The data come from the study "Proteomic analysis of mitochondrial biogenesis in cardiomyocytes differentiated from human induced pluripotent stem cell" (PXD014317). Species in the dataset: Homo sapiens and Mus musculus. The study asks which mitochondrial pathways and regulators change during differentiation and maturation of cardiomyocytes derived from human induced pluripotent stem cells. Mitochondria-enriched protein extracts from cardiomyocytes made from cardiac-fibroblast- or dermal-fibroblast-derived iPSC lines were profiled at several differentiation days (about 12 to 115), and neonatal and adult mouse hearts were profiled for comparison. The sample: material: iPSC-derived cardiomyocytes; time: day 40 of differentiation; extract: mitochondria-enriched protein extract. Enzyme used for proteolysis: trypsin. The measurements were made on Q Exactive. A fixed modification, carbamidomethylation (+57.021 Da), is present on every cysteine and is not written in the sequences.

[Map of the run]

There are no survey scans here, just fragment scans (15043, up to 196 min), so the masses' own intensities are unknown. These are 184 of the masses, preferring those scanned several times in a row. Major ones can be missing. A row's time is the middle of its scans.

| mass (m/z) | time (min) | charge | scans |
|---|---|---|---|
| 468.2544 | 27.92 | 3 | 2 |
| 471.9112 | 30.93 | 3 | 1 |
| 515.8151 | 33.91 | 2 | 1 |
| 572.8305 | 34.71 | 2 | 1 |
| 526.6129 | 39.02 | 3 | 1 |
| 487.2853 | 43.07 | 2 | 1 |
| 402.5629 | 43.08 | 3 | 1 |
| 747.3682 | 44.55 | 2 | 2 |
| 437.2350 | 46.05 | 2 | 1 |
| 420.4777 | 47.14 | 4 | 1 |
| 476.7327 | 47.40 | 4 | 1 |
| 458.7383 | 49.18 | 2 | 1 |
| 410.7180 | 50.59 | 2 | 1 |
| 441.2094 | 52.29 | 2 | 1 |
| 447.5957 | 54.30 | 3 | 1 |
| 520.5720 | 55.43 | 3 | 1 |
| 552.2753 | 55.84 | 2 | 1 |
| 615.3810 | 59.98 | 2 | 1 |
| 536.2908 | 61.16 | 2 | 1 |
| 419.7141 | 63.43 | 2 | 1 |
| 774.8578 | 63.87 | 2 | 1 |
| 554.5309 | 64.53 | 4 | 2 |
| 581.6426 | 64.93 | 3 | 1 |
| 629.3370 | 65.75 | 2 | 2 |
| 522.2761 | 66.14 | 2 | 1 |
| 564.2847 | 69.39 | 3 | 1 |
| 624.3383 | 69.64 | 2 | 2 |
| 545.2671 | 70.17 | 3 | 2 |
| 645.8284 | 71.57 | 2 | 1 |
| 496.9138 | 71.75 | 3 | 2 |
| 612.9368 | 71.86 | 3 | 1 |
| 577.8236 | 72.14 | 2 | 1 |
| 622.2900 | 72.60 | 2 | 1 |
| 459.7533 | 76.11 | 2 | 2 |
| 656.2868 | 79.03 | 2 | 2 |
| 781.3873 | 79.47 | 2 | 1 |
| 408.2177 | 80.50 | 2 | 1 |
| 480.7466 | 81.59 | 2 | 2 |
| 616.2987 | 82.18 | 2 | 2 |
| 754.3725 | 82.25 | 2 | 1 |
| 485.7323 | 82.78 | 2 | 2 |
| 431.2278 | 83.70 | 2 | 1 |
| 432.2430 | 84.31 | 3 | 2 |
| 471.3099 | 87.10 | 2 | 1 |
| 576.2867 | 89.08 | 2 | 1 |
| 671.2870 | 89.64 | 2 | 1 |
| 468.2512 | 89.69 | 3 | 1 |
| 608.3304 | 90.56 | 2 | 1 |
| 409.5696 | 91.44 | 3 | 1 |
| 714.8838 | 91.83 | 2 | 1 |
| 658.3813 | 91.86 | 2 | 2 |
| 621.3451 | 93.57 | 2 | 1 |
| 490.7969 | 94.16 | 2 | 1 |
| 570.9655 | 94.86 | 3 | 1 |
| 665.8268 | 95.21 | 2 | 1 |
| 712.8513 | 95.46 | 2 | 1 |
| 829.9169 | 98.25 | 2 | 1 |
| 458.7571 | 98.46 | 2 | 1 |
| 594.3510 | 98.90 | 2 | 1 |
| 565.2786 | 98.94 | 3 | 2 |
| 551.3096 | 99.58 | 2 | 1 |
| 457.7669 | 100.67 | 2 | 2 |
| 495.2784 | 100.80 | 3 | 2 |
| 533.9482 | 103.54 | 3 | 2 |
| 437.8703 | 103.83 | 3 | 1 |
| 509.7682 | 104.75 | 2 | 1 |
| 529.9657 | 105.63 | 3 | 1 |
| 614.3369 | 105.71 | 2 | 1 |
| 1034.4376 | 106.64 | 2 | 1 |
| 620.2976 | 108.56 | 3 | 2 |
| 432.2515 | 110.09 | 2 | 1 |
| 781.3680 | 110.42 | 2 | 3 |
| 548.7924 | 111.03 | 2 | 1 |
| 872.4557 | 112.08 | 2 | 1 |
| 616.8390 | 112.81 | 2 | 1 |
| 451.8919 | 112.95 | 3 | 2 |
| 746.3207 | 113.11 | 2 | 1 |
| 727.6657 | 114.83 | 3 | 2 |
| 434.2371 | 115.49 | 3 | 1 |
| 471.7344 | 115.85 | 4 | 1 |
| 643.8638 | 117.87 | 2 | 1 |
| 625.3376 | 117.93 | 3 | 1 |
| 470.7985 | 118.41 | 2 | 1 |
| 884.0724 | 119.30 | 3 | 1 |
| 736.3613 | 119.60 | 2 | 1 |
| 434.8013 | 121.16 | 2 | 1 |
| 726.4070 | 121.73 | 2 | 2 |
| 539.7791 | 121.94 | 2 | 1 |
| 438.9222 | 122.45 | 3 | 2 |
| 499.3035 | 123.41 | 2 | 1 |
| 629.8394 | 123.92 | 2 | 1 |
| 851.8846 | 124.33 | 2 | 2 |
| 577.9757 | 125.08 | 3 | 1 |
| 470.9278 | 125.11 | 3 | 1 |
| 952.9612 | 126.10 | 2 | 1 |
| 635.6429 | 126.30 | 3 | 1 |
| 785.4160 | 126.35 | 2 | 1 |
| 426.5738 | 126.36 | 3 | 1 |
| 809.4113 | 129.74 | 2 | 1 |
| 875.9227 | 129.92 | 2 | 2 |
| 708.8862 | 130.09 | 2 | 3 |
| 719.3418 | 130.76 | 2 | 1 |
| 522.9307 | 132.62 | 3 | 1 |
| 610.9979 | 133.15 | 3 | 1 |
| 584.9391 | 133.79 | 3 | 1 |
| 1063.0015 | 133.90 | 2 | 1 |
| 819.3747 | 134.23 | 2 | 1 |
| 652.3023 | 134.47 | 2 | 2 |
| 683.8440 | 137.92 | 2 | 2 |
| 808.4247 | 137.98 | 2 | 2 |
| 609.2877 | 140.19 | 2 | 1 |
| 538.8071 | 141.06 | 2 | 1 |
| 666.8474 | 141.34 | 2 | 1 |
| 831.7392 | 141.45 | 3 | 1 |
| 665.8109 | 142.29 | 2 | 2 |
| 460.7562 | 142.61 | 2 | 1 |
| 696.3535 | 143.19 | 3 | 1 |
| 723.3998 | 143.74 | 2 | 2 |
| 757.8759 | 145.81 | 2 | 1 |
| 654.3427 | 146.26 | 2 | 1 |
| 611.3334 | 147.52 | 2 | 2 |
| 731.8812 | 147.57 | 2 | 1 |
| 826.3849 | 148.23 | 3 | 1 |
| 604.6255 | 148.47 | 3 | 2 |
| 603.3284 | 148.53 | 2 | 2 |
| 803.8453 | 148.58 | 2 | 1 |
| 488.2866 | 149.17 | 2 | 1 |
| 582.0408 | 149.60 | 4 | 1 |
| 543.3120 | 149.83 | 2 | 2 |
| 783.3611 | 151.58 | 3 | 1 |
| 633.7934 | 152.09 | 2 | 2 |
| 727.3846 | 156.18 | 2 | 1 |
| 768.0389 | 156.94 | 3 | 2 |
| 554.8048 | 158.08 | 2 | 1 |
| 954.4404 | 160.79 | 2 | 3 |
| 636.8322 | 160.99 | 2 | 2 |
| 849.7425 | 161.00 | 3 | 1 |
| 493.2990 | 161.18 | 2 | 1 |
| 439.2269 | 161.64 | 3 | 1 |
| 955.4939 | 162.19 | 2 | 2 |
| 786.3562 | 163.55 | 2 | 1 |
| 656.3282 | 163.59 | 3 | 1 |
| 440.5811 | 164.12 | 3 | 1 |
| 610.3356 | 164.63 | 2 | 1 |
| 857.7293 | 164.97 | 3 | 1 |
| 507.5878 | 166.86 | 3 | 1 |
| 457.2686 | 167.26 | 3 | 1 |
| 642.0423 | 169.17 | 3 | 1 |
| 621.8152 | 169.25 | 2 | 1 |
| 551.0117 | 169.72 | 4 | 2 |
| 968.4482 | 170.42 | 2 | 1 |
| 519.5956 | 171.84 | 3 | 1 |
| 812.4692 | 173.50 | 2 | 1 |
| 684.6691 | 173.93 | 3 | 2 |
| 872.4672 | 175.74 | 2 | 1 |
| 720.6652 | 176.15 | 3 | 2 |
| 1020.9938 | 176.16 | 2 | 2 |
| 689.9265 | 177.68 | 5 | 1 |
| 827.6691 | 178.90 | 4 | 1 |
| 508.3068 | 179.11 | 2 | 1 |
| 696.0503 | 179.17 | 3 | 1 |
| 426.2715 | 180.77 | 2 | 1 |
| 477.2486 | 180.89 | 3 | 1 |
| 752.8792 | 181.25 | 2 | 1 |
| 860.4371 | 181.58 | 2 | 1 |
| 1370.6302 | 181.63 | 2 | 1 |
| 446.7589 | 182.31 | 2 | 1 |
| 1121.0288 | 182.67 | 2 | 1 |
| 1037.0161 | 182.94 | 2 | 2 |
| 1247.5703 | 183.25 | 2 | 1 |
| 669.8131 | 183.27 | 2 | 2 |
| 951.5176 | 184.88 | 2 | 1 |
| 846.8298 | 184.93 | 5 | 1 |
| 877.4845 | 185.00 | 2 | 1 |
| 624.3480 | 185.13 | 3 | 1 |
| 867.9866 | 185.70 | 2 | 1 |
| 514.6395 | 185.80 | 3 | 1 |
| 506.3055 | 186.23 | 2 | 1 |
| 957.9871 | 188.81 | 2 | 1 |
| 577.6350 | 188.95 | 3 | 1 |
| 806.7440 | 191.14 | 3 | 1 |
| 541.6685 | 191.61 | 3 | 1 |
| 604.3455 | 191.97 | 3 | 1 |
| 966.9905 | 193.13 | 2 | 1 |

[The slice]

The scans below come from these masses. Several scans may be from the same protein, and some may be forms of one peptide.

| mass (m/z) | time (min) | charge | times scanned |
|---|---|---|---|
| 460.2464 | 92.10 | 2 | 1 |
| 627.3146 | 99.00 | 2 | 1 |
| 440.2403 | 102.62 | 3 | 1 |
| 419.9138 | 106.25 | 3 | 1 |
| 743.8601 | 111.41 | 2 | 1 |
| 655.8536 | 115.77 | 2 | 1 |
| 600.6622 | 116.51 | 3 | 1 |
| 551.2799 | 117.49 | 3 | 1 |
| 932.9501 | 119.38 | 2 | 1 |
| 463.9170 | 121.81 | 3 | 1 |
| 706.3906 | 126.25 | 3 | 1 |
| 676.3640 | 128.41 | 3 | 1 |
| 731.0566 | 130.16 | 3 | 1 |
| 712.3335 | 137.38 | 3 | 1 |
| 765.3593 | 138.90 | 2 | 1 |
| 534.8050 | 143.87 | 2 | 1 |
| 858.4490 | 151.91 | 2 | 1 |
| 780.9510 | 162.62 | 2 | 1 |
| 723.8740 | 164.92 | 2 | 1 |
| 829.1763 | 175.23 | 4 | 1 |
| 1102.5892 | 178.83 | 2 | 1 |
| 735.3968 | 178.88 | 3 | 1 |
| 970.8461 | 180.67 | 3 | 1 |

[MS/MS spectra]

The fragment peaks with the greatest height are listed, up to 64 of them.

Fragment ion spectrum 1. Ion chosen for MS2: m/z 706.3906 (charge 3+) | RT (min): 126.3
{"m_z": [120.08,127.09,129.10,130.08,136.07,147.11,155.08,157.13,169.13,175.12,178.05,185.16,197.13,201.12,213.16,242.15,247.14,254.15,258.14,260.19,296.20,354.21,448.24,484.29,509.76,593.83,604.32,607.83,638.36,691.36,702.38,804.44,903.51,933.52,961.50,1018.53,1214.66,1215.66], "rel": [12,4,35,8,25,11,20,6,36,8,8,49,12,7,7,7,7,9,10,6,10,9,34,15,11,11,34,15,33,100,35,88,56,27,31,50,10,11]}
Assignment: VLDRPGPPEGPVVISGVTAEK (0.99)
Matched peaks:
m/z 127.09: int. PG-CO
m/z 129.10: y1-H2O
m/z 130.08: y1-NH3
m/z 147.11: y1
m/z 155.08: int. PG
m/z 169.13: int. PV-CO
m/z 185.16: a2
m/z 197.13: int. PV
m/z 201.12: int. IS
m/z 213.16: b2
m/z 254.15: int. GPV
m/z 258.14: y2-H2O
m/z 296.20: int. PVV
m/z 448.24: y4
m/z 484.29: b4
m/z 509.76: b10^2
m/z 604.32: y6
m/z 607.83: b12^2
m/z 638.36: b6
m/z 691.36: y7
m/z 804.44: y8
m/z 903.51: y9
m/z 961.50: b9
m/z 1018.53: b10
m/z 1214.66: b12
m/z 1215.66: b12 iso1

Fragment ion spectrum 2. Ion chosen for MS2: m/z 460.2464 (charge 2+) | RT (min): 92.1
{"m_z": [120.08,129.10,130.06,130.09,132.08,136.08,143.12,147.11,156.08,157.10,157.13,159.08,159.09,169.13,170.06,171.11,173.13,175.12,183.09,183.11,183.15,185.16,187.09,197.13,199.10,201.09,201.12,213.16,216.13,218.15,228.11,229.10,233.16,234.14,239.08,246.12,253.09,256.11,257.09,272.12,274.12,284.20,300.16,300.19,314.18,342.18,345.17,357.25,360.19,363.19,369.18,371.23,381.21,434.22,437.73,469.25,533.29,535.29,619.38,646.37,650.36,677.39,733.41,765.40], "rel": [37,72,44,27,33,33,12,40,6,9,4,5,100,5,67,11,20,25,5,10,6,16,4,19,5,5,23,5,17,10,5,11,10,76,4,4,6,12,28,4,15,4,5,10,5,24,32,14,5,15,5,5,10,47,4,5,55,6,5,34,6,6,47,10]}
Assignment: WSIVAESK (0.99)
Matched peaks:
m/z 129.10: y1-H2O
m/z 130.09: y1-NH3
m/z 143.12: int. VA-CO
m/z 147.11: y1
m/z 159.09: immonium W
m/z 171.11: int. VA
m/z 173.13: int. SI-CO
m/z 183.11: int. SI-H2O
m/z 185.16: int. IV-CO
m/z 201.09: int. AE
m/z 201.12: int. SI
m/z 213.16: int. IV
m/z 216.13: y2-H2O
m/z 234.14: y2
m/z 246.12: a2
m/z 256.11: b2-H2O
m/z 274.12: b2
m/z 284.20: int. IVA
m/z 300.19: int. SIV
m/z 345.17: y3-H2O
m/z 363.19: y3
m/z 371.23: int. SIVA
m/z 434.22: y4
m/z 533.29: y5
m/z 646.37: y6
m/z 733.41: y7

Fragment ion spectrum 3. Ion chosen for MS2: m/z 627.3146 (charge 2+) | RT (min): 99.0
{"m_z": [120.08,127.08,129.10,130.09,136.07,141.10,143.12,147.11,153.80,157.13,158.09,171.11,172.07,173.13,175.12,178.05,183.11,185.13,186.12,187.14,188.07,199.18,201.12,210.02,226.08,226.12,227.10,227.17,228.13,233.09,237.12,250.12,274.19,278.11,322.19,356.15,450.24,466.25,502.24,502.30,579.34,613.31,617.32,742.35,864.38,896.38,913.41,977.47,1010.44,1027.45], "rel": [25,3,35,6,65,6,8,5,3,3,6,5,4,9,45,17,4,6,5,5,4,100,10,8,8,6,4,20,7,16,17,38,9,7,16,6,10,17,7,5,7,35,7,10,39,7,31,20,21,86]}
Assignment: LINGNEYQFR (0.99)
Matched peaks:
m/z 120.08: immonium F
m/z 136.07: immonium Y
m/z 158.09: y1-NH3
m/z 172.07: int. NG
m/z 175.12: y1
m/z 199.18: a2
m/z 227.17: b2
m/z 228.13: int. IN
m/z 322.19: y2
m/z 450.24: y3
m/z 613.31: y4
m/z 742.35: y5
m/z 896.38: y7-NH3
m/z 913.41: y7
m/z 1010.44: y8-NH3
m/z 1027.45: y8

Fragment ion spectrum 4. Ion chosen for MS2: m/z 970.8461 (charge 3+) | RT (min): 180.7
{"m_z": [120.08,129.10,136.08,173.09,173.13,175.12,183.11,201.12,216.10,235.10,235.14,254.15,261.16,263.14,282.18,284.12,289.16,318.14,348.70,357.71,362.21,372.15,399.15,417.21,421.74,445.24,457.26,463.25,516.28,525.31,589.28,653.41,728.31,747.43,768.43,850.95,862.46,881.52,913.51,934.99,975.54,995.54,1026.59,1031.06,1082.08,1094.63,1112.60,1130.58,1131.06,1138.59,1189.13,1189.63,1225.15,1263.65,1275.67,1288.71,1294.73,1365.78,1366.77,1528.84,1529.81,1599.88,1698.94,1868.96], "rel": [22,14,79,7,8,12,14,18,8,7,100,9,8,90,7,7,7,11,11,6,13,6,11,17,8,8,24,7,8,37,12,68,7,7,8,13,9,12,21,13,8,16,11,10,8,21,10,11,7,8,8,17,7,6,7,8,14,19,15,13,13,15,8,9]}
Assignment: YVVTATNTAGSFVAYATVNVLDKPGPVR (0.99)
Matched peaks:
m/z 120.08: immonium F
m/z 136.08: immonium Y
m/z 173.09: int. TA
m/z 173.13: int. VT-CO
m/z 175.12: y1
m/z 183.11: int. VT-H2O
m/z 201.12: int. VT
m/z 216.10: int. TN
m/z 235.10: int. SF
m/z 235.14: a2
m/z 254.15: int. GPV
m/z 263.14: b2
m/z 362.21: b3
m/z 445.24: b4-H2O
m/z 463.25: b4
m/z 516.28: b5-H2O
m/z 525.31: y5
m/z 653.41: y6
m/z 768.43: y7
m/z 881.52: y8
m/z 995.54: y19^2
m/z 1031.06: y20^2
m/z 1094.63: y10
m/z 1138.59: y22^2
m/z 1189.13: y23^2
m/z 1189.63: y23^2 iso1
m/z 1294.73: y12
m/z 1365.78: y13
m/z 1528.84: y14
m/z 1599.88: y15
m/z 1698.94: y16

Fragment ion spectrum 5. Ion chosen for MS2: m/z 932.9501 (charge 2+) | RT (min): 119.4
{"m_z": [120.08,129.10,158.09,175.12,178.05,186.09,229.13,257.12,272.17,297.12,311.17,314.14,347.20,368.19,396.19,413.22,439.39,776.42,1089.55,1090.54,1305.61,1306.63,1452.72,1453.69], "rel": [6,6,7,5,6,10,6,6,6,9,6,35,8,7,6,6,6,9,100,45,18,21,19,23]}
Assignment: NAAGVFSEPSESTGAITAR (0.99)
Matched peaks:
m/z 120.08: immonium F
m/z 158.09: a2
m/z 175.12: y1
m/z 186.09: b2
m/z 229.13: a3
m/z 257.12: b3
m/z 297.12: b4-NH3
m/z 314.14: b4
m/z 347.20: y3
m/z 396.19: b5-NH3
m/z 413.22: b5
m/z 776.42: y8
m/z 1089.55: y11
m/z 1305.61: y13

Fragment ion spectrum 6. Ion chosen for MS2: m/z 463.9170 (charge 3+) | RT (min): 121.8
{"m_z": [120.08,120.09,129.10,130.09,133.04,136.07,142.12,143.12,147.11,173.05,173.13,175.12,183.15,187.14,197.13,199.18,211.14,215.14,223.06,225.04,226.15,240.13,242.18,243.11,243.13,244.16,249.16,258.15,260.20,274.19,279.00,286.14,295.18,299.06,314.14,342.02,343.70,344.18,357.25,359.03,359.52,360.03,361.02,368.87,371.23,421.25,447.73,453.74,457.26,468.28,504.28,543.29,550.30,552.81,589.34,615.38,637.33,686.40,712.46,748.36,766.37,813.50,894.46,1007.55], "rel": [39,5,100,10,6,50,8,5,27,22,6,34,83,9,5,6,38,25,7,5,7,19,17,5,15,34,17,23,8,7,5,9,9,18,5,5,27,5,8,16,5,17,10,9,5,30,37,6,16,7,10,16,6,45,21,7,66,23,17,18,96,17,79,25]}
Assignment: DGLPLKESEFVR (0.99)
Matched peaks:
m/z 120.08: immonium F
m/z 173.05: b2
m/z 175.12: y1
m/z 183.15: int. LP-CO
m/z 211.14: int. LP
m/z 242.18: int. LK
m/z 258.15: a3
m/z 274.19: y2
m/z 286.14: b3
m/z 368.87: y9^3
m/z 371.23: int. LKE
m/z 421.25: y3
m/z 447.73: y7^2
m/z 468.28: int. PLKE
m/z 504.28: y8^2
m/z 550.30: y4
m/z 552.81: y9^2
m/z 637.33: y5
m/z 748.36: y6-H2O
m/z 766.37: y6
m/z 894.46: y7
m/z 1007.55: y8

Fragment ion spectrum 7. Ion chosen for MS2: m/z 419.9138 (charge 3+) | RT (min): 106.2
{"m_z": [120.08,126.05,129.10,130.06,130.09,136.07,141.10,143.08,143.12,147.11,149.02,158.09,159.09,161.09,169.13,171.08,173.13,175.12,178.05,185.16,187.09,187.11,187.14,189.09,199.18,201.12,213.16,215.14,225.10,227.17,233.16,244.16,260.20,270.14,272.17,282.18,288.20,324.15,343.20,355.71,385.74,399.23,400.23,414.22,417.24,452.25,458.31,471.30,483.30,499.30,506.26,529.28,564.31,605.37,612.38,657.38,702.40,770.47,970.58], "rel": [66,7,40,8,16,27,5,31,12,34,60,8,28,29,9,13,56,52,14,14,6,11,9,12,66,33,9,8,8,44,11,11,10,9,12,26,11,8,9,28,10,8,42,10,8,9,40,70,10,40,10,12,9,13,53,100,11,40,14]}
Assignment: STVSLIWARPK (0.99)
Matched peaks:
m/z 129.10: y1-H2O
m/z 130.09: y1-NH3
m/z 147.11: y1
m/z 159.09: immonium W
m/z 161.09: a2
m/z 171.08: b2-H2O
m/z 189.09: b2
m/z 244.16: y2
m/z 270.14: b3-H2O
m/z 385.74: y6^2
m/z 414.22: int. WAR
m/z 471.30: y4
m/z 657.38: y5
m/z 770.47: y6
m/z 970.58: y8

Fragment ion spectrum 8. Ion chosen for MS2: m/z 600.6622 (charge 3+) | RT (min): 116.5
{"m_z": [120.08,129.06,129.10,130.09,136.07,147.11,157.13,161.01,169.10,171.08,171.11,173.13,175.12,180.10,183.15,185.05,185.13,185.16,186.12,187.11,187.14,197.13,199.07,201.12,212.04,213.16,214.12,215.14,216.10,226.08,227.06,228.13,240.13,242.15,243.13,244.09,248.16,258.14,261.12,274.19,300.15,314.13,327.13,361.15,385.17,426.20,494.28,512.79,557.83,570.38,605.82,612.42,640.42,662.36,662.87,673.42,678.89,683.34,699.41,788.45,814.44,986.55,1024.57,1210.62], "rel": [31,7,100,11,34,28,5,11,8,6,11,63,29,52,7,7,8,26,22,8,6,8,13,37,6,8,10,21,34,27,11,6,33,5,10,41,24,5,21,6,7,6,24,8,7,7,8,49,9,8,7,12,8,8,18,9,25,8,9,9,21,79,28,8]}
Assignment: NETVIEKPTDALQITK (0.99)
Matched peaks:
m/z 129.10: y1-H2O
m/z 130.09: y1-NH3
m/z 147.11: y1
m/z 216.10: a2
m/z 226.08: b2-H2O
m/z 227.06: b2-NH3
m/z 244.09: b2
m/z 248.16: y2
m/z 300.15: int. DAL
m/z 314.13: int. PTD
m/z 327.13: b3-H2O
m/z 385.17: int. PTDA
m/z 426.20: b4-H2O
m/z 557.83: y10^2
m/z 673.42: y6
m/z 678.89: y12^2
m/z 788.45: y7
m/z 814.44: b7
m/z 986.55: y9

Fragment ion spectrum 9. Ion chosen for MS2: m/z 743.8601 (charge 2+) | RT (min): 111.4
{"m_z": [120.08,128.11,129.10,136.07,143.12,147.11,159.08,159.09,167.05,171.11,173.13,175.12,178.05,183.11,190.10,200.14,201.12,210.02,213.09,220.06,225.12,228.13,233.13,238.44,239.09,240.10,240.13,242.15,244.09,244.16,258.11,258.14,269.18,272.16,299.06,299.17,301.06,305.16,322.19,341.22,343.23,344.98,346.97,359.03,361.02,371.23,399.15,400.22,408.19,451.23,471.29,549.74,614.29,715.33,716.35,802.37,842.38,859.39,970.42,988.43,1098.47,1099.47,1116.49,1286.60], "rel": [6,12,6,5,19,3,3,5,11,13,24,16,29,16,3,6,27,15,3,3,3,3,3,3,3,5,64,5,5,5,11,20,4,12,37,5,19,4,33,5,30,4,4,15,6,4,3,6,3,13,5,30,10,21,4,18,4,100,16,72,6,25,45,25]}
Assignment: VTGLQEGSTYEFR (0.99)
Matched peaks:
m/z 120.08: immonium F
m/z 136.07: immonium Y
m/z 143.12: int. GL-CO
m/z 159.08: int. TG
m/z 171.11: int. GL
m/z 173.13: a2
m/z 175.12: y1
m/z 183.11: b2-H2O
m/z 201.12: b2
m/z 240.10: int. QE-H2O
m/z 240.13: b3-H2O
m/z 242.15: int. LQ
m/z 258.11: int. QE
m/z 258.14: b3
m/z 272.16: int. TGL
m/z 299.17: int. GLQ
m/z 305.16: y2-NH3
m/z 322.19: y2
m/z 343.23: a4
m/z 371.23: b4
m/z 400.22: int. TGLQ
m/z 451.23: y3
m/z 549.74: y9-H2O^2
m/z 614.29: y4
m/z 715.33: y5
m/z 802.37: y6
m/z 859.39: y7
m/z 970.42: y8-H2O
m/z 988.43: y8
m/z 1098.47: y9-H2O
m/z 1099.47: y9-NH3
m/z 1116.49: y9
m/z 1286.60: y11

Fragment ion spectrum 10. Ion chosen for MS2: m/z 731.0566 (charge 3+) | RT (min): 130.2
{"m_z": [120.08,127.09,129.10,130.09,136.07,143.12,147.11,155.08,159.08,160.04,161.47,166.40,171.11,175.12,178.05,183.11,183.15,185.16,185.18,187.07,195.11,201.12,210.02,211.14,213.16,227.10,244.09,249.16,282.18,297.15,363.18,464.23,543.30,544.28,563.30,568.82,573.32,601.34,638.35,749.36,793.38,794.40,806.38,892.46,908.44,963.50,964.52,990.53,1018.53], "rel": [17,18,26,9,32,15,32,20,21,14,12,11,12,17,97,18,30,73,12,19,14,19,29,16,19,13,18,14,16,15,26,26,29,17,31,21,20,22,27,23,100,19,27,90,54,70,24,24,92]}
Assignment: VLDRPGPPEGPLAVTEVTSEK (0.99)
Matched peaks:
m/z 127.09: int. PG-CO
m/z 129.10: y1-H2O
m/z 130.09: y1-NH3
m/z 143.12: int. AV-CO
m/z 147.11: y1
m/z 155.08: int. PG
m/z 159.08: int. EG-CO
m/z 171.11: int. AV
m/z 183.11: int. VT-H2O
m/z 183.15: int. PL-CO
m/z 185.16: a2
m/z 187.07: int. EG
m/z 195.11: int. PP
m/z 201.12: int. VT
m/z 211.14: int. PL
m/z 213.16: b2
m/z 227.10: int. PE
m/z 363.18: y3
m/z 464.23: y4
m/z 563.30: y5
m/z 638.35: b6
m/z 793.38: y7
m/z 892.46: y8
m/z 963.50: y9
m/z 990.53: a10
m/z 1018.53: b10

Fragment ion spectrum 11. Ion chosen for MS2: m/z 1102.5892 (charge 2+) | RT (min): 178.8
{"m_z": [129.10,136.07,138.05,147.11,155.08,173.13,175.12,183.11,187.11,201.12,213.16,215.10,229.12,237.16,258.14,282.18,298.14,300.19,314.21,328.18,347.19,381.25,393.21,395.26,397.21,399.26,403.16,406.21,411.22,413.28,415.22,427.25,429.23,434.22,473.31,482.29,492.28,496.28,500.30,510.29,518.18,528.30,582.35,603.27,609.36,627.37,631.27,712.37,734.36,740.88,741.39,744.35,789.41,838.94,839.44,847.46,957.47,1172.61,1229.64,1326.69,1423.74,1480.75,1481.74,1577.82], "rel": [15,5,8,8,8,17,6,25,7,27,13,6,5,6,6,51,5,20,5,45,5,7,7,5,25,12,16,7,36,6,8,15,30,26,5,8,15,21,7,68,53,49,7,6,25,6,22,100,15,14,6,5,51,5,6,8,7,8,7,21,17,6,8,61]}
Assignment: VTVLDVPGPPGPVEISNVSAEK (0.99)
Matched peaks:
m/z 129.10: y1-H2O
m/z 147.11: y1
m/z 155.08: int. PG
m/z 173.13: a2
m/z 183.11: b2-H2O
m/z 187.11: int. VS
m/z 201.12: b2
m/z 213.16: int. VL
m/z 215.10: int. DV
m/z 229.12: int. LD
m/z 258.14: y2-H2O
m/z 282.18: b3-H2O
m/z 300.19: b3
m/z 314.21: int. TVL
m/z 328.18: int. VLD
m/z 347.19: y3
m/z 395.26: b4-H2O
m/z 406.21: int. PGPPG
m/z 413.28: b4
m/z 427.25: int. VLDV
m/z 429.23: int. TVLD
m/z 434.22: y4
m/z 500.30: a5
m/z 510.29: b5-H2O
m/z 528.30: b5
m/z 609.36: b6-H2O
m/z 627.37: b6
m/z 712.37: y14^2
m/z 734.36: y7
m/z 740.88: y15^2
m/z 789.41: y16^2
m/z 838.94: y17^2
m/z 839.44: y17^2 iso1
m/z 847.46: y8
m/z 1172.61: y11
m/z 1229.64: y12
m/z 1326.69: y13
m/z 1423.74: y14
m/z 1480.75: y15
m/z 1577.82: y16

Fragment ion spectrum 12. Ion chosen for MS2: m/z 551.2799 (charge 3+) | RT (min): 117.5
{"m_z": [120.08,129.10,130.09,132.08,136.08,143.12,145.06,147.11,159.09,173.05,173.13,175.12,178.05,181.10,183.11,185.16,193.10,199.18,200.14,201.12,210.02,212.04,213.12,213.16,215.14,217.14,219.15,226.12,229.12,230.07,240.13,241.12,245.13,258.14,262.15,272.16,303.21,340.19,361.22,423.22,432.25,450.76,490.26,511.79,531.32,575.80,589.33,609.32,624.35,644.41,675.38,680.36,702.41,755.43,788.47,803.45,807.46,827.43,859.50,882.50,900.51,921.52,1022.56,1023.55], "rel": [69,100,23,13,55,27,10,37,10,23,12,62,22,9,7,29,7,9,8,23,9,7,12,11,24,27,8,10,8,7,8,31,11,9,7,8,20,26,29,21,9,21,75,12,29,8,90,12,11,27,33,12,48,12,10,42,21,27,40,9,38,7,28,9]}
Assignment: DGGGTEITNYIVEKR (0.99)
Matched peaks:
m/z 136.08: immonium Y
m/z 145.06: a2
m/z 173.05: b2
m/z 175.12: y1
m/z 230.07: b3
m/z 303.21: y2
m/z 432.25: y3
m/z 511.79: y8^2
m/z 531.32: y4
m/z 644.41: y5
m/z 807.46: y6
m/z 921.52: y7
m/z 1022.56: y8

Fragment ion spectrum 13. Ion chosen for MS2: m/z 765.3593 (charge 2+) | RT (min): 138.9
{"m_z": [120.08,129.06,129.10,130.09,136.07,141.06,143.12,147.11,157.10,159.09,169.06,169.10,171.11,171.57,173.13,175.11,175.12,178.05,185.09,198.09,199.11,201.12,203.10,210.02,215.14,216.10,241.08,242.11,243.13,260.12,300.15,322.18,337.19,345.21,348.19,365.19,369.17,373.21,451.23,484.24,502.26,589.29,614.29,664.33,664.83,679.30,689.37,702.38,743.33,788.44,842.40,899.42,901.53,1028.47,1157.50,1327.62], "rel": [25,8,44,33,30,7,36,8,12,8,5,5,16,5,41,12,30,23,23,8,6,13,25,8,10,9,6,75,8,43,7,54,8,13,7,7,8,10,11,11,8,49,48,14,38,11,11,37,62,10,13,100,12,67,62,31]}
Assignment: TTGLEEGVEYEFR (0.99)
Matched peaks:
m/z 120.08: immonium F
m/z 129.10: int. GV-CO
m/z 136.07: immonium Y
m/z 143.12: int. GL-CO
m/z 157.10: int. GV
m/z 171.11: int. GL
m/z 175.11: a2
m/z 175.12: y1
m/z 185.09: b2-H2O
m/z 203.10: b2
m/z 215.14: int. LE-CO
m/z 242.11: b3-H2O
m/z 243.13: int. LE
m/z 260.12: b3
m/z 300.15: int. GLE
m/z 322.18: y2
m/z 345.21: a4
m/z 373.21: b4
m/z 451.23: y3
m/z 484.24: b5-H2O
m/z 614.29: y4
m/z 743.33: y5
m/z 842.40: y6
m/z 899.42: y7
m/z 1028.47: y8
m/z 1157.50: y9
m/z 1327.62: y11

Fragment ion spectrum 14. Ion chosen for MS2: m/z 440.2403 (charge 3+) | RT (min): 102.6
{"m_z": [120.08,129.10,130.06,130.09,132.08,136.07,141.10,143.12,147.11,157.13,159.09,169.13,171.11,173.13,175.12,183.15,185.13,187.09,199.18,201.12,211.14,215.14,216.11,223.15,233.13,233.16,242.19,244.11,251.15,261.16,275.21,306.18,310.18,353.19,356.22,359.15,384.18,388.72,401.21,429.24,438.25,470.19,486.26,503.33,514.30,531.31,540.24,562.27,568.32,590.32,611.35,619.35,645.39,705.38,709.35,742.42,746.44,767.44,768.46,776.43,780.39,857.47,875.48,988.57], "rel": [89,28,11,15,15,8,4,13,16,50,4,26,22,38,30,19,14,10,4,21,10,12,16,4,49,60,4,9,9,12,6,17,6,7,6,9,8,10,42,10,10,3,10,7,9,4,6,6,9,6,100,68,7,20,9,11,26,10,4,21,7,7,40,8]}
Assignment: GWSIVASDVTKR (0.99)
Matched peaks:
m/z 159.09: immonium W
m/z 175.12: y1
m/z 216.11: a2
m/z 244.11: b2
m/z 353.19: y6^2
m/z 388.72: y7^2
m/z 429.24: y8-H2O^2
m/z 438.25: y8^2
m/z 503.33: y4
m/z 705.38: y6
m/z 776.43: y7
m/z 857.47: y8-H2O
m/z 875.48: y8
m/z 988.57: y9

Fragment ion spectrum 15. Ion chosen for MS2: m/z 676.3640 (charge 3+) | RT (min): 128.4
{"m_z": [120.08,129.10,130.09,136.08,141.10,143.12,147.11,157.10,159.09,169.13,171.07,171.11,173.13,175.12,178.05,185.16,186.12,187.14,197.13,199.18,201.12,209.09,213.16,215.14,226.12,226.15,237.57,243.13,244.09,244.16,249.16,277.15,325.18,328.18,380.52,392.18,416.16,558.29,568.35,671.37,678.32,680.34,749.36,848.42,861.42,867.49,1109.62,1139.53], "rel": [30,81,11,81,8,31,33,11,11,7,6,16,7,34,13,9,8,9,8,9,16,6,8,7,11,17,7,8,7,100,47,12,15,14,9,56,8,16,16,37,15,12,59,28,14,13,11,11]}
Assignment: VGGGEYIELKNPVIAQDPK (0.90)
Matched peaks:
m/z 129.10: a2
m/z 130.09: y1-NH3
m/z 136.08: immonium Y
m/z 147.11: y1
m/z 157.10: b2
m/z 169.13: int. PV-CO
m/z 185.16: int. VI-CO
m/z 186.12: a3
m/z 197.13: int. PV
m/z 213.16: int. VI
m/z 215.14: int. IE-CO
m/z 226.15: y2-H2O
m/z 243.13: int. IE
m/z 244.09: int. QD
m/z 244.16: y2
m/z 249.16: int. YI-CO
m/z 277.15: int. YI
m/z 558.29: y5
m/z 671.37: y6
m/z 867.49: y8
m/z 1109.62: y10

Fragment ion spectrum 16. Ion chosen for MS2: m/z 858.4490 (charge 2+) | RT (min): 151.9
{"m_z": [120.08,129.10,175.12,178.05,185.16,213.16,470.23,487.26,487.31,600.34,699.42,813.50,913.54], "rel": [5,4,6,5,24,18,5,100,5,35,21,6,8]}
Assignment: LVVDDTCTLVIPQSR (0.90)
Matched peaks:
m/z 175.12: y1
m/z 185.16: a2
m/z 213.16: b2
m/z 470.23: y4-NH3
m/z 487.26: y4
m/z 600.34: y5
m/z 699.42: y6
m/z 913.54: y8

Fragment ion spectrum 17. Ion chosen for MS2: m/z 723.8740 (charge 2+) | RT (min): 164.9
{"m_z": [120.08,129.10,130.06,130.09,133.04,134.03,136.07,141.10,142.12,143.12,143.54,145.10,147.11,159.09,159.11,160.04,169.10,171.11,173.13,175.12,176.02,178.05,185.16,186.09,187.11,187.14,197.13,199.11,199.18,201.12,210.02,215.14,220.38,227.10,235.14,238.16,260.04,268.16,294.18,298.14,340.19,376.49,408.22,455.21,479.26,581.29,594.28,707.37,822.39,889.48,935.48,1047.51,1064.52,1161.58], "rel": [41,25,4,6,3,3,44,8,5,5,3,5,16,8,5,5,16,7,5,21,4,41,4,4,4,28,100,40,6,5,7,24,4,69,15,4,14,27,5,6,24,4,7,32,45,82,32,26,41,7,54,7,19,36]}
Assignment: LTAPELDIDANFK (0.99)
Matched peaks:
m/z 120.08: immonium F
m/z 129.10: y1-H2O
m/z 130.09: y1-NH3
m/z 141.10: int. AP-CO
m/z 147.11: y1
m/z 169.10: int. AP
m/z 186.09: int. AN
m/z 187.14: a2
m/z 197.13: b2-H2O
m/z 199.11: int. PE-CO
m/z 215.14: b2
m/z 227.10: int. PE
m/z 268.16: b3-H2O
m/z 294.18: y2
m/z 298.14: int. APE
m/z 340.19: int. PEL
m/z 408.22: y3
m/z 455.21: int. PELD
m/z 479.26: y4
m/z 581.29: y10^2
m/z 594.28: y5
m/z 707.37: y6
m/z 822.39: y7
m/z 935.48: y8
m/z 1047.51: y9-NH3
m/z 1064.52: y9
m/z 1161.58: y10

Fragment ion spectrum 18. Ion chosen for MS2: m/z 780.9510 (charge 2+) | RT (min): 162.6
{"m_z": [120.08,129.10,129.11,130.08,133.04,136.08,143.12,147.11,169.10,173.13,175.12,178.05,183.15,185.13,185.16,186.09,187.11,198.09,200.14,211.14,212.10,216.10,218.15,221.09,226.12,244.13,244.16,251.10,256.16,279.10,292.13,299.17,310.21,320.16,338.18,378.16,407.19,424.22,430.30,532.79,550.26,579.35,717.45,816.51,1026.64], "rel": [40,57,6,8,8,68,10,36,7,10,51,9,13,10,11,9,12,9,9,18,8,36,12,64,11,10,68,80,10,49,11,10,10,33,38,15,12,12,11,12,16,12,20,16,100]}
Assignment: YGVSQPLVSSIIVAK (0.99)
Matched peaks:
m/z 129.10: y1-H2O
m/z 130.08: y1-NH3
m/z 136.08: immonium Y
m/z 147.11: y1
m/z 200.14: y2-H2O
m/z 218.15: y2
m/z 221.09: b2
m/z 226.12: int. GVS-H2O
m/z 244.13: int. GVS
m/z 310.21: int. PLV
m/z 320.16: b3
m/z 407.19: b4
m/z 430.30: y4
m/z 717.45: y7
m/z 816.51: y8
m/z 1026.64: y10

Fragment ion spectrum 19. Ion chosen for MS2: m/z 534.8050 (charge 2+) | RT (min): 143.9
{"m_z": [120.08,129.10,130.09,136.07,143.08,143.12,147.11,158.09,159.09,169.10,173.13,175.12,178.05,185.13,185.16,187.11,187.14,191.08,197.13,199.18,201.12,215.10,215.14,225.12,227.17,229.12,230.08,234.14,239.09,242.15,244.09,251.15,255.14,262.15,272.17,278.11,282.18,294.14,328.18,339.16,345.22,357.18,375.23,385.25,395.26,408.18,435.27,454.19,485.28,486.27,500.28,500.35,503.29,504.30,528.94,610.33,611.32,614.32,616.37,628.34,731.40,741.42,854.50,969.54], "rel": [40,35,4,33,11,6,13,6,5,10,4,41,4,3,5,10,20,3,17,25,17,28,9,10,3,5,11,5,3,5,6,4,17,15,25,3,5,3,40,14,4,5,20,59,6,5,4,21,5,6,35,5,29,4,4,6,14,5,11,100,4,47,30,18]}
Assignment: VDLIQDLPR (0.99)
Matched peaks:
m/z 158.09: y1-NH3
m/z 175.12: y1
m/z 187.11: a2
m/z 199.18: int. LI-CO
m/z 201.12: int. DL-CO
m/z 215.10: b2
m/z 227.17: int. LI
m/z 229.12: int. DL
m/z 242.15: int. IQ
m/z 244.09: int. QD
m/z 255.14: y2-NH3
m/z 272.17: y2
m/z 328.18: b3
m/z 357.18: int. IQD
m/z 385.25: y3
m/z 500.28: y4
m/z 610.33: y5-H2O
m/z 611.32: y5-NH3
m/z 628.34: y5
m/z 741.42: y6
m/z 854.50: y7
m/z 969.54: y8

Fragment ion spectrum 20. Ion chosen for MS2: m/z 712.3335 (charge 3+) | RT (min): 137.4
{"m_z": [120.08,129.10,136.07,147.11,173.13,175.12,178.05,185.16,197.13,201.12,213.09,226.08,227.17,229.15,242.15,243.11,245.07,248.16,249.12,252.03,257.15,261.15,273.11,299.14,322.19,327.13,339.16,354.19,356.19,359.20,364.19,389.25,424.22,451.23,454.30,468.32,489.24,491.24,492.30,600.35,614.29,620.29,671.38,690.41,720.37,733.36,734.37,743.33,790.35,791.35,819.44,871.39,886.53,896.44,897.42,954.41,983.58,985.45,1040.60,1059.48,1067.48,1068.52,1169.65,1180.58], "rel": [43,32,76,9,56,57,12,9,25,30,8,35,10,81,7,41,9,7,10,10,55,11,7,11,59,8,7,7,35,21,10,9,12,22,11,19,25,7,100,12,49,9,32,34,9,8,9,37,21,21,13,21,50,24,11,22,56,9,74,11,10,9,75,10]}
Assignment: KEFTVTSLDENQEYEFR (0.90)
Matched peaks:
m/z 120.08: immonium F
m/z 136.07: immonium Y
m/z 175.12: y1
m/z 299.14: y4-NH3^2
m/z 322.19: y2
m/z 451.23: y3
m/z 614.29: y4
m/z 743.33: y5
m/z 871.39: y6

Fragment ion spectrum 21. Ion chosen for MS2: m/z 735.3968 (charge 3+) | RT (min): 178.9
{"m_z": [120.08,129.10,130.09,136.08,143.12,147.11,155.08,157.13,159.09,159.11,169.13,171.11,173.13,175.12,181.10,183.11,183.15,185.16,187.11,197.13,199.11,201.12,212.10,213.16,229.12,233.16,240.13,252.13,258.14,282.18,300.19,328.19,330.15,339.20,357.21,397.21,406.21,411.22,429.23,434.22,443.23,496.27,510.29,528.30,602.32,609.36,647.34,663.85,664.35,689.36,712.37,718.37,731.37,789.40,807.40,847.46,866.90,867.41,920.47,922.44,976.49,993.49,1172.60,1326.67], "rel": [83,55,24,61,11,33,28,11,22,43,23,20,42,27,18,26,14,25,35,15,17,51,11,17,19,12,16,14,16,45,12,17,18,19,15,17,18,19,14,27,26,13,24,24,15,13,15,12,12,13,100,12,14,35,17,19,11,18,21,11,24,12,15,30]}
The same neutral mass as scan 11, in a different charge state and at about the same time. Shared peaks include that scan's b5, y1, y4, y8, y11, y13, y14^2 and y16^2.
Assignment: VTVLDVPGPPGPVEISNVSAEK (0.99)
Matched peaks:
m/z 129.10: y1-H2O
m/z 130.09: y1-NH3
m/z 147.11: y1
m/z 173.13: a2
m/z 183.11: b2-H2O
m/z 201.12: b2
m/z 252.13: int. PGP
m/z 258.14: y2-H2O
m/z 282.18: b3-H2O
m/z 300.19: b3
m/z 328.19: int. VLD
m/z 406.21: int. PGPPG
m/z 429.23: int. TVLD
m/z 434.22: y4
m/z 510.29: b5-H2O
m/z 528.30: b5
m/z 609.36: b6-H2O
m/z 647.34: y6
m/z 663.85: y13^2
m/z 712.37: y14^2
m/z 789.40: y16^2
m/z 847.46: y8
m/z 976.49: y9
m/z 1172.60: y11
m/z 1326.67: y13

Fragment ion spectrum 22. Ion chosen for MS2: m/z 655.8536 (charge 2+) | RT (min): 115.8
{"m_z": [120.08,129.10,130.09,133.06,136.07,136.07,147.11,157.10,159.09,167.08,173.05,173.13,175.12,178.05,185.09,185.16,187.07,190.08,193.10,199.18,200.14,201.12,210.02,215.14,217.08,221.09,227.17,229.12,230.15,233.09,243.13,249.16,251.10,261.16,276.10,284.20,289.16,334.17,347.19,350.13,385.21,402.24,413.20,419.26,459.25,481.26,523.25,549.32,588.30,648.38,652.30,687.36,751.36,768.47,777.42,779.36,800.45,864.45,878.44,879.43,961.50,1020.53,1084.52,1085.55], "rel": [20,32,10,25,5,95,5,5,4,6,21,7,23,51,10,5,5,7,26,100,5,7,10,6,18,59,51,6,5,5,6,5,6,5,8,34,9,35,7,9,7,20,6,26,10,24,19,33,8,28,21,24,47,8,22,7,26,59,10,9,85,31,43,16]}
Assignment: ILGYIVEM(ox)QTK (0.99)
Matched peaks:
m/z 129.10: y1-H2O
m/z 130.09: y1-NH3
m/z 136.07: immonium Y
m/z 147.11: y1
m/z 199.18: a2
m/z 227.17: b2
m/z 230.15: y2-H2O
m/z 284.20: b3
m/z 334.17: int. LGY
m/z 459.25: y4-CH4SO
m/z 523.25: y4
m/z 588.30: y5-CH4SO
m/z 652.30: y5
m/z 687.36: y6-CH4SO
m/z 751.36: y6
m/z 800.45: y7-CH4SO
m/z 864.45: y7
m/z 1020.53: y9-CH4SO
m/z 1084.52: y9

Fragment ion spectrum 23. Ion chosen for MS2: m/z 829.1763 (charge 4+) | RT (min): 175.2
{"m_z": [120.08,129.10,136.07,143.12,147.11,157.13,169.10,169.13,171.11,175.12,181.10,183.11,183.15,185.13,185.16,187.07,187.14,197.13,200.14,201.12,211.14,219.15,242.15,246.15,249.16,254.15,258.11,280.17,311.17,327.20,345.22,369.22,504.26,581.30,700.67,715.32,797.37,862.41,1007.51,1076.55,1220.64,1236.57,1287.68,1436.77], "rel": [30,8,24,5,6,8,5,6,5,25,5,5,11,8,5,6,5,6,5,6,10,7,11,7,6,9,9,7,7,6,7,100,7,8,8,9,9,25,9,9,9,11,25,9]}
Assignment: VTAVNEYGPGVPTDVPKPVLASDPLSEPDPPR (0.60); alternatively anything else (0.40)
Matched peaks:
m/z 136.07: immonium Y
m/z 175.12: y1
m/z 183.11: b2-H2O
m/z 201.12: b2
m/z 254.15: b3-H2O
m/z 311.17: int. GPGV
m/z 369.22: y3
m/z 504.26: y9^2
m/z 581.30: y5
m/z 797.37: y7
m/z 1007.51: y9

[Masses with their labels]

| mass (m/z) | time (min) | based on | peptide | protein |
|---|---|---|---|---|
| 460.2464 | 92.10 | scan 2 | WSIVAESK | TTN |
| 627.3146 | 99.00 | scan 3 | LINGNEYQFR | TTN |
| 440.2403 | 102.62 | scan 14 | GWSIVASDVTKR | TTN |
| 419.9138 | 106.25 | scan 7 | STVSLIWARPK | TTN |
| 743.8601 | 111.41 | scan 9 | VTGLQEGSTYEFR | TTN |
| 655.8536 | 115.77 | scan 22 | ILGYIVEM(ox)QTK | TTN |
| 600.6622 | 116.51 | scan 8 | NETVIEKPTDALQITK | TTN |
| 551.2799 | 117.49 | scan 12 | DGGGTEITNYIVEKR | TTN |
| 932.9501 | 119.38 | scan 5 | NAAGVFSEPSESTGAITAR | TTN |
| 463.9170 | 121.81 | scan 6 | DGLPLKESEFVR | TTN |
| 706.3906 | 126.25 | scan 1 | VLDRPGPPEGPVVISGVTAEK | TTN |
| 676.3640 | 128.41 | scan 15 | VGGGEYIELKNPVIAQDPK | TTN |
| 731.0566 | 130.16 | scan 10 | VLDRPGPPEGPLAVTEVTSEK | TTN |
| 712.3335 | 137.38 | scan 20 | KEFTVTSLDENQEYEFR | TTN |
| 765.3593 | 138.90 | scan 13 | TTGLEEGVEYEFR | TTN |
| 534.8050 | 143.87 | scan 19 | VDLIQDLPR | TTN |
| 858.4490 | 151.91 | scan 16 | LVVDDTCTLVIPQSR | TTN |
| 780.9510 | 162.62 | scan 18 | YGVSQPLVSSIIVAK | TTN |
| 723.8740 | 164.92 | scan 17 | LTAPELDIDANFK | TTN |
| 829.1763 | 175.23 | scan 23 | VTAVNEYGPGVPTDVPKPVLASDPLSEPDPPR (uncertain) | TTN, if the peptide is right |
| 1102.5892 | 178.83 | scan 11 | VTVLDVPGPPGPVEISNVSAEK | TTN |
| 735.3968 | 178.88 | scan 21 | VTVLDVPGPPGPVEISNVSAEK | TTN |
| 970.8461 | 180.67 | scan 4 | YVVTATNTAGSFVAYATVNVLDKPGPVR | TTN |

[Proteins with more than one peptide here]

- Scans 1, 2, 3, 4, 5, 6, 7, 8, 9, 10, 11, 12, 13, 14, 15, 16, 17, 18, 19, 20, 21 and 22: 21 peptides of Titin (TTN, Q8WZ42). These scans cover residues 15486-15504, 16362-16377, 17100-17114, 18882-18890, 18974-18985, 19201-19228, 19487-19503, 20131-20141, 21394-21415, 21560-21572, 22478-22498, 23007-23017, 23329-23341, 23444-23462, 23560-23580, 25186-25193, 28527-28538, 28664-28678, 29043-29052, 29279-29291 and 29694-29708 of its 34350 residues. Scan 23 may belong here too.